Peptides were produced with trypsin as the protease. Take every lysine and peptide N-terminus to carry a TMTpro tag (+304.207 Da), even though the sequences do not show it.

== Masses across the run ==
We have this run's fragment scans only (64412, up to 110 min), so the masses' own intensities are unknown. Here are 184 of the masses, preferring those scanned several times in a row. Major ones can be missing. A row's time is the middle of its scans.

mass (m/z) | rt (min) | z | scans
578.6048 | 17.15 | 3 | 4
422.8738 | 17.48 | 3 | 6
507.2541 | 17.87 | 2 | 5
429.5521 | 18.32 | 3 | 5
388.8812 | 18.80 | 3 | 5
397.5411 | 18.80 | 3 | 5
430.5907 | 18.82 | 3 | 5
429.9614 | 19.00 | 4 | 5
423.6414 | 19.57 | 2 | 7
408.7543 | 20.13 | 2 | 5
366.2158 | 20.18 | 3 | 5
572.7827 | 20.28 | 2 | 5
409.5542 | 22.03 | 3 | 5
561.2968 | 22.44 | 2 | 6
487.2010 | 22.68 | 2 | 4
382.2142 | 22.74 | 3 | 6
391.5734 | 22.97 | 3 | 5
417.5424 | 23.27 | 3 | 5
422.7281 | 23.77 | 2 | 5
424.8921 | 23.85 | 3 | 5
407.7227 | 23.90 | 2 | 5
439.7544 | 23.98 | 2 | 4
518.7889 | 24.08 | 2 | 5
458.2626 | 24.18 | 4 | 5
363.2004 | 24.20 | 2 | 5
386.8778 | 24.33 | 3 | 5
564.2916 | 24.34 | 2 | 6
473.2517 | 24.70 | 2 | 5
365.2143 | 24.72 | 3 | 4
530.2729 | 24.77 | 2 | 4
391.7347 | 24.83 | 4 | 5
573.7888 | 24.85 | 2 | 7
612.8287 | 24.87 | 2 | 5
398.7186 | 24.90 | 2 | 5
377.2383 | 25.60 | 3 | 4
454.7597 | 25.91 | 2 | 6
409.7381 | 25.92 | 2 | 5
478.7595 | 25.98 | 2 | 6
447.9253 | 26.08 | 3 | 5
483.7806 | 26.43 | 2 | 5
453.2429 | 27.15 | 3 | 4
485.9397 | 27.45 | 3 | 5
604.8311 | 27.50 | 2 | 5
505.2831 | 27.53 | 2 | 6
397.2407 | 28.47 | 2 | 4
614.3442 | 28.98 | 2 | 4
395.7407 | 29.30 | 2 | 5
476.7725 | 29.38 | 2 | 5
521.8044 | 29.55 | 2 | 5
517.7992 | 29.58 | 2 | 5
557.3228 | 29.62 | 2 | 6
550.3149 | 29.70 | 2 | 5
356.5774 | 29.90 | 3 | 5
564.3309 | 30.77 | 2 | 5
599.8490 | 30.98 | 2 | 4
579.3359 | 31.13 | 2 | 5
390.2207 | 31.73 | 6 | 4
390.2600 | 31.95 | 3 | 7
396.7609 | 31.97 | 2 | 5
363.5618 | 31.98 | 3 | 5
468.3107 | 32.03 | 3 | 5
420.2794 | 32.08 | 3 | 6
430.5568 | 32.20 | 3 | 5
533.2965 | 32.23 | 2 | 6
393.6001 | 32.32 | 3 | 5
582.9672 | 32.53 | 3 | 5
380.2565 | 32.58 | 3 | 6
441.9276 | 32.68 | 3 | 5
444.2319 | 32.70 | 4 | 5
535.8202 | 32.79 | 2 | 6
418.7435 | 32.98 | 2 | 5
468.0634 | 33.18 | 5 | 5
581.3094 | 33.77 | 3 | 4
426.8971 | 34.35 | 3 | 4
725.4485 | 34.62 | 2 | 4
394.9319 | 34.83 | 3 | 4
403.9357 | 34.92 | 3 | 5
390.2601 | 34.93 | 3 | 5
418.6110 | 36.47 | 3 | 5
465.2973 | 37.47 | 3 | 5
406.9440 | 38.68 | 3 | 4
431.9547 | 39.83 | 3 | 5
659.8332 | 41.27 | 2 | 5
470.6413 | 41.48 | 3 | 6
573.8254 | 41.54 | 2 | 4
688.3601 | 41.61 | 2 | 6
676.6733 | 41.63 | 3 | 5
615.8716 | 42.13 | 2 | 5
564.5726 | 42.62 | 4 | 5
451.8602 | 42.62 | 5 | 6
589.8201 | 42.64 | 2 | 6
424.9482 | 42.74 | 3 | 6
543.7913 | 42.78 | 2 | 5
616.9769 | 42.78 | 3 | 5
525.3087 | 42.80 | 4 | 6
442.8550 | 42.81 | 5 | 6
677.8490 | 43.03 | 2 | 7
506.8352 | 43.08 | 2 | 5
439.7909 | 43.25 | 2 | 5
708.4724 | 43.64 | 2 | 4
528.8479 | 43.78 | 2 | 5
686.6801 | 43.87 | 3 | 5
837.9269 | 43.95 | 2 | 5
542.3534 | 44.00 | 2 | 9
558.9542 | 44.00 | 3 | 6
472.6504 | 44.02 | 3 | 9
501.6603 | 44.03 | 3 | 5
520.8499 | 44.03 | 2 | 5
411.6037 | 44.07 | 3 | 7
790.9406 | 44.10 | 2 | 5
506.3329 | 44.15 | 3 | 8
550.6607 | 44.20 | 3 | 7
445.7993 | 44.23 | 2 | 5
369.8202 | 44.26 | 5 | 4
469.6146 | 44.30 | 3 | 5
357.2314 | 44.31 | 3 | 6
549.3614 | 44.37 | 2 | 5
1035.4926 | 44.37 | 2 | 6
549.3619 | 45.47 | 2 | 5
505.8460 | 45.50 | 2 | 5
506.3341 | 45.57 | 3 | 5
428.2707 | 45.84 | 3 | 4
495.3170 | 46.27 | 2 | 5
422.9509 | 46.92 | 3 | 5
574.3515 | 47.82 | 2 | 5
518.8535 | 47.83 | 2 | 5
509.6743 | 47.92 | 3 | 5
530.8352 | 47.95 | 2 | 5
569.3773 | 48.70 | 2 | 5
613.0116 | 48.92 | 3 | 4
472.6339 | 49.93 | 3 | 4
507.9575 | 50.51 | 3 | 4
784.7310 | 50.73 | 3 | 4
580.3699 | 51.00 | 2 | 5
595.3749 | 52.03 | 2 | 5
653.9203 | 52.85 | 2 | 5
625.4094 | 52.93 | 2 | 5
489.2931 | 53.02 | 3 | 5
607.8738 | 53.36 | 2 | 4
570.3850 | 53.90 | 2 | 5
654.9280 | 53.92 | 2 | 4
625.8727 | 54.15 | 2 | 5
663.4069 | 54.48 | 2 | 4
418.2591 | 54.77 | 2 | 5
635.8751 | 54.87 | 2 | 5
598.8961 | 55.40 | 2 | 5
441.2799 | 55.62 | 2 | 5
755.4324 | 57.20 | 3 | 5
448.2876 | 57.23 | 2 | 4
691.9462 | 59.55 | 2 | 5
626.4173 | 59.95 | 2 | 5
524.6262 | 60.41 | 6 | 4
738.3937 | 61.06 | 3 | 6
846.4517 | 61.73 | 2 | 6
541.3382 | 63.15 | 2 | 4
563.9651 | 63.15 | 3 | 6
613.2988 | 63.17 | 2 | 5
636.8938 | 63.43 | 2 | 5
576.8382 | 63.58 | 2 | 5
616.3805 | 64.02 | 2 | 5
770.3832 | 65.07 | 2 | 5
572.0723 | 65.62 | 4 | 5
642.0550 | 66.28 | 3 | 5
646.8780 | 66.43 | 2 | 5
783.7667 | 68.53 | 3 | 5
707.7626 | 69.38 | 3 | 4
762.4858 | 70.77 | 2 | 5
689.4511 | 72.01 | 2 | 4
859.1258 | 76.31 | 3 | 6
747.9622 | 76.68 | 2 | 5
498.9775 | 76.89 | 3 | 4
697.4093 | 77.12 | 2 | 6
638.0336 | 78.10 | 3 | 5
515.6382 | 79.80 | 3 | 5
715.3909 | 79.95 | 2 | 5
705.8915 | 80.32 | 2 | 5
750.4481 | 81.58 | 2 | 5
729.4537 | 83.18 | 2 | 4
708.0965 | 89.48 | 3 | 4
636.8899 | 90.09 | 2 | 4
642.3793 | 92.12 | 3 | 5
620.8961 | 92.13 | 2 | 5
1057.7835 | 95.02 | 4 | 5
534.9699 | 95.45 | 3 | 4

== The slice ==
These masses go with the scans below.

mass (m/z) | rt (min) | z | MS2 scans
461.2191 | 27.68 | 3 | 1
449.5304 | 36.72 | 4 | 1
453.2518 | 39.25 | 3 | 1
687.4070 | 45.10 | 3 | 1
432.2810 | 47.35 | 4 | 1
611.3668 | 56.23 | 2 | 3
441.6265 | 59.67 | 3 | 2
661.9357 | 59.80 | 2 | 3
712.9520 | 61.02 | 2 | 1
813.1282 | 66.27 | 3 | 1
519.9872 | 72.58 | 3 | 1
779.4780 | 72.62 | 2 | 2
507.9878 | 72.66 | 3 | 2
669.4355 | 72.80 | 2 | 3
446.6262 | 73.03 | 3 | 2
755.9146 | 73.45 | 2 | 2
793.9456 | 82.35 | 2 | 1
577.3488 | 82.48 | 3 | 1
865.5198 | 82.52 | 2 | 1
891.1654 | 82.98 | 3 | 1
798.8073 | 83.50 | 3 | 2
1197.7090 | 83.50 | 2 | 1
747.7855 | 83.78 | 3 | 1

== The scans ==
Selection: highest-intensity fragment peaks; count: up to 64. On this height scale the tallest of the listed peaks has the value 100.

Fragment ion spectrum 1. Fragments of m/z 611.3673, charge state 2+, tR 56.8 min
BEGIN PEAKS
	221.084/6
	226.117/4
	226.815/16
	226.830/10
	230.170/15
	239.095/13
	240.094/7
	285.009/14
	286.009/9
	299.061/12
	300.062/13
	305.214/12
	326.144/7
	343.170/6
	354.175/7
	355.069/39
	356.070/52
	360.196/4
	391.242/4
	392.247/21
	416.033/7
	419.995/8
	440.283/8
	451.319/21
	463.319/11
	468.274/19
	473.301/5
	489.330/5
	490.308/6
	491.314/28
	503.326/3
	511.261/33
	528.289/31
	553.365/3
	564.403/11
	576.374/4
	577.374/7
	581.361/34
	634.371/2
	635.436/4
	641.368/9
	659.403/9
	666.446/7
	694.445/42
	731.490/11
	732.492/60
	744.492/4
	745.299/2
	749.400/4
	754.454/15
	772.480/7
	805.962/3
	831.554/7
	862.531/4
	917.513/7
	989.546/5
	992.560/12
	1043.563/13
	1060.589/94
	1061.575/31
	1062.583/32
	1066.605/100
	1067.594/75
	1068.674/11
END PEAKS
Proposed sequence: YLIPAGQR
ID confidence: 0.95
Marked peaks:
694.445 b3
581.361 b2
511.261 y5-NH3
528.289 y5
468.274 b1
754.454 y7
305.214 whole tag
641.368 y6
440.283 a1
666.446 a3
343.170 y3-NH3
360.196 y3
862.531 b5
553.365 a2

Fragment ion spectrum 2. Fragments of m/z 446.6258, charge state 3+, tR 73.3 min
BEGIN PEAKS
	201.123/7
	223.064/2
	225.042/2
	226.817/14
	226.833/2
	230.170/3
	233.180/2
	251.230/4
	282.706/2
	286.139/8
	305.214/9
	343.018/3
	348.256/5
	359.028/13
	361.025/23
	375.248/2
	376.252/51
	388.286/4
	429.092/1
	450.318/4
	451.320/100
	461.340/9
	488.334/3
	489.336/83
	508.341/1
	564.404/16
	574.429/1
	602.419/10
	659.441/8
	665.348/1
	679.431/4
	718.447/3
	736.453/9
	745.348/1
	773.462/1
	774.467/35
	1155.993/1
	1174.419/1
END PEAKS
Proposed sequence: AIIGDIK
ID confidence: 0.65
Close rivals: AILGDLK - 0.35
I/L variants: identical fragment masses.
Marked peaks, taking the likeliest candidate:
451.320 y1
489.336 b2
376.252 b1
774.467 b5
564.404 y2
602.419 b3
461.340 a2
305.214 whole tag
736.453 y4
659.441 b4
286.139 IGD internal
348.256 a1
679.431 y3
718.447 y4-H2O
282.706 y2++
574.429 a3

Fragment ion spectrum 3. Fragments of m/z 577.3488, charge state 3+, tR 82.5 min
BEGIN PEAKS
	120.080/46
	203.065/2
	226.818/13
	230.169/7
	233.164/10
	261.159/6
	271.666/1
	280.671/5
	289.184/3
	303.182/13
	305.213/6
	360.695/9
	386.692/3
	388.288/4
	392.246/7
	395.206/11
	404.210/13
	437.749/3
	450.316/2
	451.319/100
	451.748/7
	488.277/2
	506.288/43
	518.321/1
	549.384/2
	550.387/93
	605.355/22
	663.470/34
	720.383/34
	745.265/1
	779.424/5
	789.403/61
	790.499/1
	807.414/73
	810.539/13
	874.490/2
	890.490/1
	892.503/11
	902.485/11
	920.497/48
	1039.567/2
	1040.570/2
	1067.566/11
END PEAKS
Proposed sequence: SNVDSLFLVK
ID confidence: 0.99
Marked peaks:
451.319 y1
550.387 y2
807.414 b5
789.403 b5-H2O
920.497 b6
120.080 F immonium
506.288 b2
720.383 b4
663.470 y3
605.355 b3
810.539 y4
902.485 b6-H2O
892.503 a6
1067.566 b7
233.164 LF-CO internal
392.246 b1
261.159 LF internal
305.213 whole tag
779.424 a5
1040.570 a7 iso1
1039.567 a7
203.065 DS internal
488.277 b2-H2O

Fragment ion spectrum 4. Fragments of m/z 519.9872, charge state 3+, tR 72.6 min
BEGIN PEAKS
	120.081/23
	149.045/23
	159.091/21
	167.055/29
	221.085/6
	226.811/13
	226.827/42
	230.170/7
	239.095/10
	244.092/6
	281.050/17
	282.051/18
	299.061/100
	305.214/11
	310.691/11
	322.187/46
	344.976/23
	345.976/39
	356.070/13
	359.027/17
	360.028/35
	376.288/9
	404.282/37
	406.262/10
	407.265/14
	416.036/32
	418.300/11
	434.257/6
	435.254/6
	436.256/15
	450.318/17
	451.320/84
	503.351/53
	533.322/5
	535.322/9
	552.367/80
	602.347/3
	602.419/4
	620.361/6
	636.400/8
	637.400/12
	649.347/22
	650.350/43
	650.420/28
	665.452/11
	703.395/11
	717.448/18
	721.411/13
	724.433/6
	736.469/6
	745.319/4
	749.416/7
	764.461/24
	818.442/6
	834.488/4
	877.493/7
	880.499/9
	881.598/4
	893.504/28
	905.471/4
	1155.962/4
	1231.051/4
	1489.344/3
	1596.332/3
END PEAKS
Proposed sequence: VVFNEITK
ID confidence: 0.99
Marked peaks:
451.320 y1
552.367 y2
503.351 b2
404.282 b1
893.504 b5
650.420 b3
764.461 b4
120.081 F immonium
665.452 y3
305.214 whole tag
376.288 a1
736.469 a4

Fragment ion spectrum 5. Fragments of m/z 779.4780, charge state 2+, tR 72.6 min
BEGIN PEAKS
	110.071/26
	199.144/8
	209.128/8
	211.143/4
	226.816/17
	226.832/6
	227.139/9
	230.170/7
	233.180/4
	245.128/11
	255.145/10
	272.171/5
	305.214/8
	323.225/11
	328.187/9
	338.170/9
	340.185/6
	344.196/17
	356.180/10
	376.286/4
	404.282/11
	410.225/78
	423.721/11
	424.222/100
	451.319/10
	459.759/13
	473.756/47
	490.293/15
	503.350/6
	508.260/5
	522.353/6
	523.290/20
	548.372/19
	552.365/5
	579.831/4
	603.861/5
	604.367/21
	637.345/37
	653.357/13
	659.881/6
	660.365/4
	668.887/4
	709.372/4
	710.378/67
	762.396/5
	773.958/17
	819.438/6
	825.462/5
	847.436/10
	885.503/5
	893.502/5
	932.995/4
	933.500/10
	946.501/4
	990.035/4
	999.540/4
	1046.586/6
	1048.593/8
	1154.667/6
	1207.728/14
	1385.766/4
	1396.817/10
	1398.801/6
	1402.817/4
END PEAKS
Same neutral mass as scan 4, in a different charge state and at about the same time. The peaks in common include scan 4's b1, b2, b5, y1 and y2.
Proposed sequence: VVFNEITK
ID confidence: 0.90
Marked peaks:
404.282 b1
451.319 y1
305.214 whole tag
503.350 b2
1154.667 y7
552.365 y2
893.502 b5
376.286 a1

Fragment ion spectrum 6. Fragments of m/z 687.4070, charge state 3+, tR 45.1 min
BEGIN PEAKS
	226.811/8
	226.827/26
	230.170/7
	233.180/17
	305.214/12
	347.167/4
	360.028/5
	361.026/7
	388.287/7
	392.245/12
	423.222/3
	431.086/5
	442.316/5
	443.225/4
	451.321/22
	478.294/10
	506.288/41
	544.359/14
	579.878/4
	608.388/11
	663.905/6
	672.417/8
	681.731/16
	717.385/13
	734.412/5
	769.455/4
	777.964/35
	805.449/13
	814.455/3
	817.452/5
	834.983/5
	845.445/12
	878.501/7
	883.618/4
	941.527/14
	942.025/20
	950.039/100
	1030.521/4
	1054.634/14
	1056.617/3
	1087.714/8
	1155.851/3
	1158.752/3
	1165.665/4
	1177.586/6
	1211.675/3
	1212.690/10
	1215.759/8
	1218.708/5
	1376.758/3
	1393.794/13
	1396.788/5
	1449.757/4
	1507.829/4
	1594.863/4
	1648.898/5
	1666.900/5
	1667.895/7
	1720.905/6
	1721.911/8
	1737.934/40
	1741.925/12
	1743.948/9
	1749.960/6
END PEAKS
Proposed sequence: SNPNQGAGFKK
ID confidence: 0.99
Marked peaks:
506.288 b2
777.964 y9++
451.321 y1
681.731 parent-NH3+++
544.359 y4++
717.385 b4
805.449 b10++
392.245 b1
305.214 whole tag
845.445 b5
608.388 y6++
478.294 a2
1215.759 y6
1087.714 y4
672.417 y7++
663.905 y7-NH3++
1177.586 b9
834.983 y10++
817.452 a5
442.316 y2++
1030.521 b8
579.878 y5++
769.455 y9-NH3++
883.618 y2
1158.752 y5

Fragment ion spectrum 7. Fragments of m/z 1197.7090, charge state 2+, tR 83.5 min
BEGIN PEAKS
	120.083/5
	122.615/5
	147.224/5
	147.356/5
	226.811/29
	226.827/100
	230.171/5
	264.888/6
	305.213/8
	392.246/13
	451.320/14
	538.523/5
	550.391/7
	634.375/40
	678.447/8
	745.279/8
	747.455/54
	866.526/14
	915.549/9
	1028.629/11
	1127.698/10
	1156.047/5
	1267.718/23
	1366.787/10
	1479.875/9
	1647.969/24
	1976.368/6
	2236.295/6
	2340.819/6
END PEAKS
Proposed sequence: SLELPAIVGTGSVTSQVK
ID confidence: 0.99
Marked peaks:
747.455 b4
634.375 b3
1647.969 y14
1267.718 y10
451.320 y1
866.526 y5
392.246 b1
1028.629 b7
1127.698 b8
1366.787 y11
1479.875 y12
915.549 b6
678.447 y3
305.213 whole tag
550.391 y2

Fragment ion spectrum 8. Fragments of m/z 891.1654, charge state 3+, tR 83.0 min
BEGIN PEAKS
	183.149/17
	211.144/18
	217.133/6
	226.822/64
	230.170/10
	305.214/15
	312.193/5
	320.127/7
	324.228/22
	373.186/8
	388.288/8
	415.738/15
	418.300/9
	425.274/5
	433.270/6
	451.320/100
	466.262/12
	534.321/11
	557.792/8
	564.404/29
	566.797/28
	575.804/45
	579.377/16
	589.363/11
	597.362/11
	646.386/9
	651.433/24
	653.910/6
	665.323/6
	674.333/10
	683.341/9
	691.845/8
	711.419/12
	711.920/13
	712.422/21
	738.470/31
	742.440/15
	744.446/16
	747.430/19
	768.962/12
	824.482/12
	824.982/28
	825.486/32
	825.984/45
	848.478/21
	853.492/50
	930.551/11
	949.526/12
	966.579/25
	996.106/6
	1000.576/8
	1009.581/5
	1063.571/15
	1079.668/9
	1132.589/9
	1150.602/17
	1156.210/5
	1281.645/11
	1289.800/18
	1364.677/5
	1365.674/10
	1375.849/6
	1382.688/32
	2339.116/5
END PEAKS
Proposed sequence: LGNGTTTNSMTPILIDSSIK
ID confidence: 0.99
Marked peaks:
451.320 y1
853.492 y5
1382.688 b11
738.470 y4
564.404 y2
966.579 y6
651.433 y3
324.228 PIL internal
848.478 b6
747.430 b5
1289.800 y9
211.144 PI internal
1150.602 b9
183.149 PI-CO internal
1063.571 b8
305.214 whole tag
949.526 b7
1281.645 b10
589.363 b3
1365.674 b11-NH3
1132.589 b9-H2O
1079.668 y7
418.300 b1
646.386 b4
320.127 SMT internal
1364.677 b11-H2O
312.193 TPI internal
425.274 TPIL internal

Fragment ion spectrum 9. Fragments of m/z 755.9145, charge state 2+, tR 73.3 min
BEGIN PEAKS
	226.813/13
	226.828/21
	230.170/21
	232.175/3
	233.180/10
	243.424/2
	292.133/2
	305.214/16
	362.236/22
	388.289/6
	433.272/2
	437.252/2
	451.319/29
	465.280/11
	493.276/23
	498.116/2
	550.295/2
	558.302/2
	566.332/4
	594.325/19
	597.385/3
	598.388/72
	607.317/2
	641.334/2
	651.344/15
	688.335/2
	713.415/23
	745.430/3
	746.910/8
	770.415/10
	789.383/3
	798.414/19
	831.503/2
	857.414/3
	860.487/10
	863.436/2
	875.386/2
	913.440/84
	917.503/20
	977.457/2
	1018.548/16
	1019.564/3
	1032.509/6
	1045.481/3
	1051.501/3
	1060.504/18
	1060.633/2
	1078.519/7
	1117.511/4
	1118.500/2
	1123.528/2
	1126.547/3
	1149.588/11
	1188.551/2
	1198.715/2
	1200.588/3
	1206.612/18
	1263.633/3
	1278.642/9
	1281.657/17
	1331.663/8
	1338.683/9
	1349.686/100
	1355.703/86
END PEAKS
Proposed sequence: GMTGFDFK
ID confidence: 0.99
Marked peaks:
913.440 b6
598.388 y2
451.319 y1
493.276 b2
713.415 y3
362.236 b1
917.503 y5
594.325 b3
798.414 b5
1060.504 b7
1018.548 y6
305.214 whole tag
651.344 b4
465.280 a2
1149.588 y7
770.415 a5
860.487 y4
746.910 parent-H2O++
1032.509 a7
566.332 a3

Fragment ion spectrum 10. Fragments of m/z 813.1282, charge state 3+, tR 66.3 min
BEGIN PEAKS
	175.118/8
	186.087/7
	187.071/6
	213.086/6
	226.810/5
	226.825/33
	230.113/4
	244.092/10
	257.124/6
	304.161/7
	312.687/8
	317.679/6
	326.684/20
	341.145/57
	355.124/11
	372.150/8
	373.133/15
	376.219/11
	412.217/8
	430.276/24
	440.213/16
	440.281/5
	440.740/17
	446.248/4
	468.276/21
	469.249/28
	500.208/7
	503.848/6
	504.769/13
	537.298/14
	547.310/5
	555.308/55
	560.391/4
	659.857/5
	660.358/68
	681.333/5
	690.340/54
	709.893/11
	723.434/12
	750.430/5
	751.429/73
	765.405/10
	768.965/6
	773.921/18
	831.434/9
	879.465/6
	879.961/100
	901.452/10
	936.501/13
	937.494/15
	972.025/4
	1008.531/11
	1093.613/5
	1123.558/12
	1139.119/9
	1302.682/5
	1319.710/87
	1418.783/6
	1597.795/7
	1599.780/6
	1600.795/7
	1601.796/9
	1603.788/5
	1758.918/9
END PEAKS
Proposed sequence: KIGVLTSGGDAPGMN(+0.98)AAIR
ID confidence: 0.55
Marked peaks:
430.276 y4
901.452 y9
175.118 y1
503.848 b4++
768.965 b10++
560.391 b5++

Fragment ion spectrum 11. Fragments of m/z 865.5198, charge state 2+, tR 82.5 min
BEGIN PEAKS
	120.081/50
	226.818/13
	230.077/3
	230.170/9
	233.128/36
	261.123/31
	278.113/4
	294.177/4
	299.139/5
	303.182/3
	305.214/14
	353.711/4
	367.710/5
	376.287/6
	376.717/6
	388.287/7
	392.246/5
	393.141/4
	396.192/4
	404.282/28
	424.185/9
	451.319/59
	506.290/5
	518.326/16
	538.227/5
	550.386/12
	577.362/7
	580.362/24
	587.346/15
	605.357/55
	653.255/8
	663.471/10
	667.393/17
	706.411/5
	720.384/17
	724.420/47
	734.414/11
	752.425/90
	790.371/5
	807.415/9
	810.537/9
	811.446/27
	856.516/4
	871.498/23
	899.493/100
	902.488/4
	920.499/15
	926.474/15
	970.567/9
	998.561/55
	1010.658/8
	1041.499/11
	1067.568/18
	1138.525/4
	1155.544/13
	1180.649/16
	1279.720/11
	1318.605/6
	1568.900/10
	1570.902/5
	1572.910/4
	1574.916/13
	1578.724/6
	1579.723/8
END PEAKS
The same neutral mass as scan 3, in a different charge state and at about the same time. Recurring here: that scan's b4, b5, b6, b7, y1, y2, y3 and y4.
Proposed sequence: SNVDSLFLVK
ID confidence: 0.99
Marked peaks:
451.319 y1
605.357 b3
120.081 F immonium
1067.568 b7
720.384 b4
1180.649 b8
587.346 b3-H2O
920.499 b6
305.214 whole tag
550.386 y2
1279.720 b9
663.471 y3
810.537 y4
807.415 b5
1010.658 y6
577.362 a3
506.290 b2
392.246 b1
856.516 parent-H2O++
902.488 b6-H2O

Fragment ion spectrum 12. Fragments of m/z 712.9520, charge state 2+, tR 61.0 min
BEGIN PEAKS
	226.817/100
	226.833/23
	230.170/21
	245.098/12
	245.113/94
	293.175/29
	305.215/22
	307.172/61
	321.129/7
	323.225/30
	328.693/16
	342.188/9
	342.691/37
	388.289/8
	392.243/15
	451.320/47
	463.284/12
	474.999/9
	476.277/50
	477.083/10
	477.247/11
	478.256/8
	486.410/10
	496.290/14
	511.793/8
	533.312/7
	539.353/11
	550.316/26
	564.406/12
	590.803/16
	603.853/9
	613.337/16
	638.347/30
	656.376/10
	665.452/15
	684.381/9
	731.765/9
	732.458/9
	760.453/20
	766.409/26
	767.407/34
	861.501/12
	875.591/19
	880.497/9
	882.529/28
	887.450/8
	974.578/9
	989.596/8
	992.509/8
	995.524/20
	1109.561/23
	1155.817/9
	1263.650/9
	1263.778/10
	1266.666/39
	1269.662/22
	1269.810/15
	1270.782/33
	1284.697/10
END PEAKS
Proposed sequence: SASPLTIK
ID confidence: 0.99
Marked peaks:
451.320 y1
550.316 b3
305.215 whole tag
760.453 b5
875.591 y5
665.452 y3
392.243 b1
463.284 b2
564.406 y2
861.501 b6
732.458 a5
974.578 b7

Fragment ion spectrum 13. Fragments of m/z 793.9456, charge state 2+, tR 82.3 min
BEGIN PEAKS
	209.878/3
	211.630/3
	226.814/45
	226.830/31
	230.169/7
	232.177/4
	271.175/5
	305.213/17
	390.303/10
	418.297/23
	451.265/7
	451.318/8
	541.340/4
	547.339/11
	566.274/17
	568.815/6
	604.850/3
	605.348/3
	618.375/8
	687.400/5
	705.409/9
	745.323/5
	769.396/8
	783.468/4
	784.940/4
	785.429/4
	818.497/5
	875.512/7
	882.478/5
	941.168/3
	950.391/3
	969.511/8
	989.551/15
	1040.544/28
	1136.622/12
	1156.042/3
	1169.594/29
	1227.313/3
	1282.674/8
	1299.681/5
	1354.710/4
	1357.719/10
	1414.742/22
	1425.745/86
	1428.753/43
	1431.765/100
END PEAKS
Proposed sequence: IEASLGNFYLR
ID confidence: 0.99
Marked peaks:
1169.594 y10
1040.544 y9
418.297 b1
305.213 whole tag
989.551 b7
1136.622 b8
547.339 b2
390.303 a1
705.409 b4
618.375 b3
969.511 y8
769.396 y6
875.512 b6
451.265 y3
818.497 b5
271.175 y2-NH3
882.478 y7
687.400 b4-H2O
1299.681 b9
785.429 parent-NH3++
784.940 parent-H2O++

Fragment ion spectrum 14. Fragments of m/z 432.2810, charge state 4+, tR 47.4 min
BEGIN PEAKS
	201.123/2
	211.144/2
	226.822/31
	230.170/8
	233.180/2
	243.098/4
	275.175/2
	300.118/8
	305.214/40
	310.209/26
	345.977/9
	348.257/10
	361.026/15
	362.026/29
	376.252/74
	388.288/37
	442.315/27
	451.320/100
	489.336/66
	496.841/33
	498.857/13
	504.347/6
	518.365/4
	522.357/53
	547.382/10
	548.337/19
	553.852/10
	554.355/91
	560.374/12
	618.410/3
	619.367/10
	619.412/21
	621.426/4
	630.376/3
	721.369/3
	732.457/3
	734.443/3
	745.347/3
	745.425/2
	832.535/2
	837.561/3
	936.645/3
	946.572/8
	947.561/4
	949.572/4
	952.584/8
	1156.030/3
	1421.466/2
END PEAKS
Proposed sequence: AIAKDPAK
ID confidence: 0.99
Marked peaks:
451.320 y1
554.355 b5++
376.252 b1
489.336 b2
522.357 y2
305.214 whole tag
496.841 b4++
310.209 y3++
619.412 y3
548.337 KD internal
560.374 b3
348.257 a1
504.347 y2-H2O
732.457 IAKD internal
734.443 y4

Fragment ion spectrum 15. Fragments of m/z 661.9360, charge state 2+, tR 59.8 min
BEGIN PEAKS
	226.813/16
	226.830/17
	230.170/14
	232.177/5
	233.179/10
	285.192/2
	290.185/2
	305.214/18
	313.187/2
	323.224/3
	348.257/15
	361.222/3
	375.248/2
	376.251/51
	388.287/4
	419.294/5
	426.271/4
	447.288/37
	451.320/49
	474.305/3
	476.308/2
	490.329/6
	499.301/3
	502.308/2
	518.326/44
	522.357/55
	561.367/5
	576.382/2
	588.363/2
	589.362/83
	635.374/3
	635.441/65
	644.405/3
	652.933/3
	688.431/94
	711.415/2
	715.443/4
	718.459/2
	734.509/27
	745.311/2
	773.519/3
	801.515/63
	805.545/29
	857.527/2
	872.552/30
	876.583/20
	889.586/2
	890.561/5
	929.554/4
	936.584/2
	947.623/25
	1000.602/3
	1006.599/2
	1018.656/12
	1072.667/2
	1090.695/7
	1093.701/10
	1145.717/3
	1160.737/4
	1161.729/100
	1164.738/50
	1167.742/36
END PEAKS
Proposed sequence: AAAAVLAK
ID confidence: 0.99
Marked peaks:
688.431 b5
589.362 b4
635.441 y3
801.515 b6
522.357 y2
376.251 b1
451.320 y1
518.326 b3
447.288 b2
872.552 b7
805.545 y5
734.509 y4
947.623 y7
876.583 y6
305.214 whole tag
348.257 a1
490.329 a3
419.294 a2
561.367 a4
652.933 parent-H2O++
773.519 a6
313.187 AAAV internal

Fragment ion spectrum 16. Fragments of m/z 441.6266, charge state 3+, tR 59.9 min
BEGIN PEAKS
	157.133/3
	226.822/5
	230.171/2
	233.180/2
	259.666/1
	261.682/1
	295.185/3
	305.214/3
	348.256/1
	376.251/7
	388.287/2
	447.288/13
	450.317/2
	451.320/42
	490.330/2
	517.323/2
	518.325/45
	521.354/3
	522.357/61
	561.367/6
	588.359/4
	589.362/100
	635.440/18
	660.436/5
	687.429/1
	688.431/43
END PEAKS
Same neutral mass as scan 15, at another charge and at about the same time. Recurring here: that scan's b1, b2, b3, b4, b5, y1, y2 and y3.
Proposed sequence: AAAAVLAK
ID confidence: 0.99
Marked peaks:
589.362 b4
522.357 y2
518.325 b3
688.431 b5
451.320 y1
635.440 y3
447.288 b2
376.251 b1
561.367 a4
660.436 a5
305.214 whole tag
490.330 a3
348.256 a1
261.682 y2++

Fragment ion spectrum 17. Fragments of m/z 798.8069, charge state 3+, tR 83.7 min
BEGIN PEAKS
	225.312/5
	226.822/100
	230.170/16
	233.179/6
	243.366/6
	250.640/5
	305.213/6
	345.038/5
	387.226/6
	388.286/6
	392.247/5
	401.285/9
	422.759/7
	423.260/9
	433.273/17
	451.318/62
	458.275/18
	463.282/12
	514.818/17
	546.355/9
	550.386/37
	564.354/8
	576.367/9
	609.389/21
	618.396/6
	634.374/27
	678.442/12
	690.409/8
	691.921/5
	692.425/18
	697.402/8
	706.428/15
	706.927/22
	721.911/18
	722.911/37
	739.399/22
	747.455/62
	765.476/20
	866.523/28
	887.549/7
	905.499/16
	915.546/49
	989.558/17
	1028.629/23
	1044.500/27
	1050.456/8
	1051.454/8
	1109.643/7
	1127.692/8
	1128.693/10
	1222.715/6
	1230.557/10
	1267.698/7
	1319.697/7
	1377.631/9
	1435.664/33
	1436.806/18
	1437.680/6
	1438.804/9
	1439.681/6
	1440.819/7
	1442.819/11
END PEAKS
The same neutral mass as scan 7, in a different charge state and at about the same time. Shared peaks include that scan's b4, b6, b7, b8, y1, y2, y3 and y5.
Proposed sequence: SLELPAIVGTGSVTSQVK
ID confidence: 0.99
Marked peaks:
747.455 b4
451.318 y1
915.546 b6
550.386 y2
866.523 y5
634.374 b3
1028.629 b7
765.476 y4
678.442 y3
1128.693 b8 iso1
1127.692 b8
887.549 a6
1109.643 y8
305.213 whole tag
392.247 b1

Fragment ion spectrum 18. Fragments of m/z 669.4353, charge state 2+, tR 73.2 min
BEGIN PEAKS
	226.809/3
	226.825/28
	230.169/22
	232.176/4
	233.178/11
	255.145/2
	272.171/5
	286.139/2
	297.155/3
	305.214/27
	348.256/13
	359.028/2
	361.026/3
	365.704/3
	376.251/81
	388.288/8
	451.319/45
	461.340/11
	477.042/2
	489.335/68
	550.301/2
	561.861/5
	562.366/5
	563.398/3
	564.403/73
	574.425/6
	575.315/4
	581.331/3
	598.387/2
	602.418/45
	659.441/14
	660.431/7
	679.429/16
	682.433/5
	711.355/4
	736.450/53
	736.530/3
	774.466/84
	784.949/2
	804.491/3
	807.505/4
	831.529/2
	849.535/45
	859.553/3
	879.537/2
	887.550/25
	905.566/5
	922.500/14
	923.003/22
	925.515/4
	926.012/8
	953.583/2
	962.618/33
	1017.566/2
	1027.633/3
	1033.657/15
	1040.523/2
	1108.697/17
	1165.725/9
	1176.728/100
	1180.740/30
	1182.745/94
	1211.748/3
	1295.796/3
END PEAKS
Proposed sequence: AIIGDIK
ID confidence: 0.65
Close rivals: AILGDLK - 0.35
I/L variants: identical fragment masses.
Marked peaks, taking the likeliest candidate:
774.466 b5
376.251 b1
564.403 y2
489.335 b2
736.450 y4
602.418 b3
451.319 y1
849.535 y5
962.618 y6
305.214 whole tag
887.550 b6
679.429 y3
659.441 b4
348.256 a1
461.340 a2
660.431 parent-H2O++
574.425 a3
859.553 a6
286.139 IGD internal
831.529 y5-H2O

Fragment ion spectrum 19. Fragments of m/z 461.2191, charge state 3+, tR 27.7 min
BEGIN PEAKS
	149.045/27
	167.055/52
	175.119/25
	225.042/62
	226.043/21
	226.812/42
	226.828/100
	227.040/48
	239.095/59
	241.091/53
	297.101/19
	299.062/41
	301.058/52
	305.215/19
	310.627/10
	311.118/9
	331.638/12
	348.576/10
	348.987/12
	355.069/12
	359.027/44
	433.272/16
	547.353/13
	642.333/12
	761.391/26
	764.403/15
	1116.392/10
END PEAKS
Proposed sequence: no confident match

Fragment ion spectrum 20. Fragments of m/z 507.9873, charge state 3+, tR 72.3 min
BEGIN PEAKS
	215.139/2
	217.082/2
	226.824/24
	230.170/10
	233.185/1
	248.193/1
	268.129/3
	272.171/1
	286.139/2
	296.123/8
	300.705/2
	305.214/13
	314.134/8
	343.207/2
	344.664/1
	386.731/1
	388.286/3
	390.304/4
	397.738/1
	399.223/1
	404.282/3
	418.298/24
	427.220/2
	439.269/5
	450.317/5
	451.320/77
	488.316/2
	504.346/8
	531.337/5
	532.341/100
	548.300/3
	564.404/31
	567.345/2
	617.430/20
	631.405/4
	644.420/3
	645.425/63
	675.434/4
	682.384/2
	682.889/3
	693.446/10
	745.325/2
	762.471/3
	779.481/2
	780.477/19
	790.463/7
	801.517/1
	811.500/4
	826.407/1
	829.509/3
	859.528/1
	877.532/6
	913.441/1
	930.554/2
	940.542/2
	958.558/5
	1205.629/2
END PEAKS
Proposed sequence: LNLPSEIK
ID confidence: 0.90
Close rivals: LNIPSEIK - 0.05
I/L variants: identical fragment masses.
Marked peaks, taking the likeliest candidate:
532.341 b2
451.320 y1
645.425 b3
564.404 y2
418.298 b1
617.430 a3
780.477 y4
305.214 whole tag
693.446 y3
314.134 PSE internal
296.123 PSE-H2O internal
504.346 a2
877.532 y5
958.558 b6
439.269 y5++
811.500 b5-H2O
390.304 a1
675.434 y3-H2O
829.509 b5
762.471 y4-H2O
940.542 b6-H2O
217.082 SE internal
427.220 LPSE internal
930.554 a6
859.528 y5-H2O
801.517 a5

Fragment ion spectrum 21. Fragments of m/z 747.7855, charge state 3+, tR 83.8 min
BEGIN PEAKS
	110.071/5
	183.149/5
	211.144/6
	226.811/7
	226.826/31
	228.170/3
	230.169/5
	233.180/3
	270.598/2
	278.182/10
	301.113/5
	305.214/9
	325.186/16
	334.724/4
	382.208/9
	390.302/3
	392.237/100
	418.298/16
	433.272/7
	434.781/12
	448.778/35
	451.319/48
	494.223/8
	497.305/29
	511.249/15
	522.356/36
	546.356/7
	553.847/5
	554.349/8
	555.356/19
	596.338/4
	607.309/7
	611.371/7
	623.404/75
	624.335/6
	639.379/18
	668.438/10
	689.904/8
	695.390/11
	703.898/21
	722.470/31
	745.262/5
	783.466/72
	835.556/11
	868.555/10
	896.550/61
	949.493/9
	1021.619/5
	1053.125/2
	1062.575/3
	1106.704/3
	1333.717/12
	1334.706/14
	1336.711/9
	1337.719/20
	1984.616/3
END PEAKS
Proposed sequence: LHLDIPLNGELVTAK
ID confidence: 0.99
Marked peaks:
392.237 b4++
623.404 y3
783.466 b4
896.550 b5
451.319 y1
522.356 y2
448.778 b5++
722.470 y4
497.305 b6++
703.898 b10++
555.356 b2
639.379 b9++
418.298 b1
325.186 PLN internal
511.249 PLNGE internal
835.556 y5
695.390 b10-NH3++
868.555 a5
668.438 b3
278.182 b2++
305.214 whole tag
382.208 PLNG internal
211.144 IP internal
624.335 PLNGEL internal
110.071 H immonium
301.113 NGE internal
183.149 IP-CO internal
553.847 b7++
1021.619 y7
334.724 b3++
390.302 a1

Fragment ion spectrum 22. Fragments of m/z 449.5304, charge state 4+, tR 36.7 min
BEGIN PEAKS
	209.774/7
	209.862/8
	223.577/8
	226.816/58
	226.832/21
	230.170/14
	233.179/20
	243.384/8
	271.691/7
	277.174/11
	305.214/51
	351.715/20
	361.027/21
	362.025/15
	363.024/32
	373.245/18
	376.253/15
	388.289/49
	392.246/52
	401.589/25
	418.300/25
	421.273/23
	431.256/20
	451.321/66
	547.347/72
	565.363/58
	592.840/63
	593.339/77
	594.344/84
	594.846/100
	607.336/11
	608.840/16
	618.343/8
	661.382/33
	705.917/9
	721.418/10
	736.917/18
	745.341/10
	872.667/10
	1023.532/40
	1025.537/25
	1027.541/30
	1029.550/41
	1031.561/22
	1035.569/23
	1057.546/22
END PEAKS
Proposed sequence: IQDKHNK
ID confidence: 0.99
Marked peaks:
547.347 b4++
451.321 y1
565.363 y2
305.214 whole tag
661.382 b3
418.300 b1
351.715 y3++

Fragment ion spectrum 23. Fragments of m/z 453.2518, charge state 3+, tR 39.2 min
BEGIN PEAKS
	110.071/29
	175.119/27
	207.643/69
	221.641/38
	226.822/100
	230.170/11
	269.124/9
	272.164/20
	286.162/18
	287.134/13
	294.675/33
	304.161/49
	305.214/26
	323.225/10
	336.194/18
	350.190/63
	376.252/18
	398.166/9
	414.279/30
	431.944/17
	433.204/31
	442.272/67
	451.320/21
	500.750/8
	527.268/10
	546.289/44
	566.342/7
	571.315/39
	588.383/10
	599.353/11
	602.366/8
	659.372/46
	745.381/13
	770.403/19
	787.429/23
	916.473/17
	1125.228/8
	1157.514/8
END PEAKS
Proposed sequence: HEQLLQ(+0.98)ER
ID confidence: 0.99
Marked peaks:
442.272 b1
350.190 b3++
304.161 y2
659.372 y5
546.289 y4
571.315 b2
221.641 b1++
433.204 y3
414.279 a1
110.071 H immonium
175.119 y1
305.214 whole tag
787.429 y6
770.403 y6-NH3
286.162 b2++
916.473 y7
287.134 y2-NH3

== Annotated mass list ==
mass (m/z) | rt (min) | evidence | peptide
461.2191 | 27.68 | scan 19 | unknown
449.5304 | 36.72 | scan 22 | IQDKHNK
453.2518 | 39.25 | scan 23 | HEQLLQ(+0.98)ER
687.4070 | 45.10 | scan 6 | SNPNQGAGFKK
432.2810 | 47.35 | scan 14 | AIAKDPAK
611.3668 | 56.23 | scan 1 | YLIPAGQR
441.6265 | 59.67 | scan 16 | AAAAVLAK
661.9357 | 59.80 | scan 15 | AAAAVLAK
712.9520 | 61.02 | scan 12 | SASPLTIK
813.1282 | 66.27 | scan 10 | KIGVLTSGGDAPGMN(+0.98)AAIR (uncertain)
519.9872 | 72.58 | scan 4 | VVFNEITK
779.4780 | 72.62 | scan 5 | VVFNEITK
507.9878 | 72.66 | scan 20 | LNLPSEIK
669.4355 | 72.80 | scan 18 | AIIGDIK (I or L uncertain)
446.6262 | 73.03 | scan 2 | AIIGDIK (I or L uncertain)
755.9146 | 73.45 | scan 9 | GMTGFDFK
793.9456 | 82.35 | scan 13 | IEASLGNFYLR
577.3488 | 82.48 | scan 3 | SNVDSLFLVK
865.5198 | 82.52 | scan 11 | SNVDSLFLVK
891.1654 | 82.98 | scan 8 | LGNGTTTNSMTPILIDSSIK
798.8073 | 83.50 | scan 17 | SLELPAIVGTGSVTSQVK
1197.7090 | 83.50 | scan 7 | SLELPAIVGTGSVTSQVK
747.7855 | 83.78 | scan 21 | LHLDIPLNGELVTAK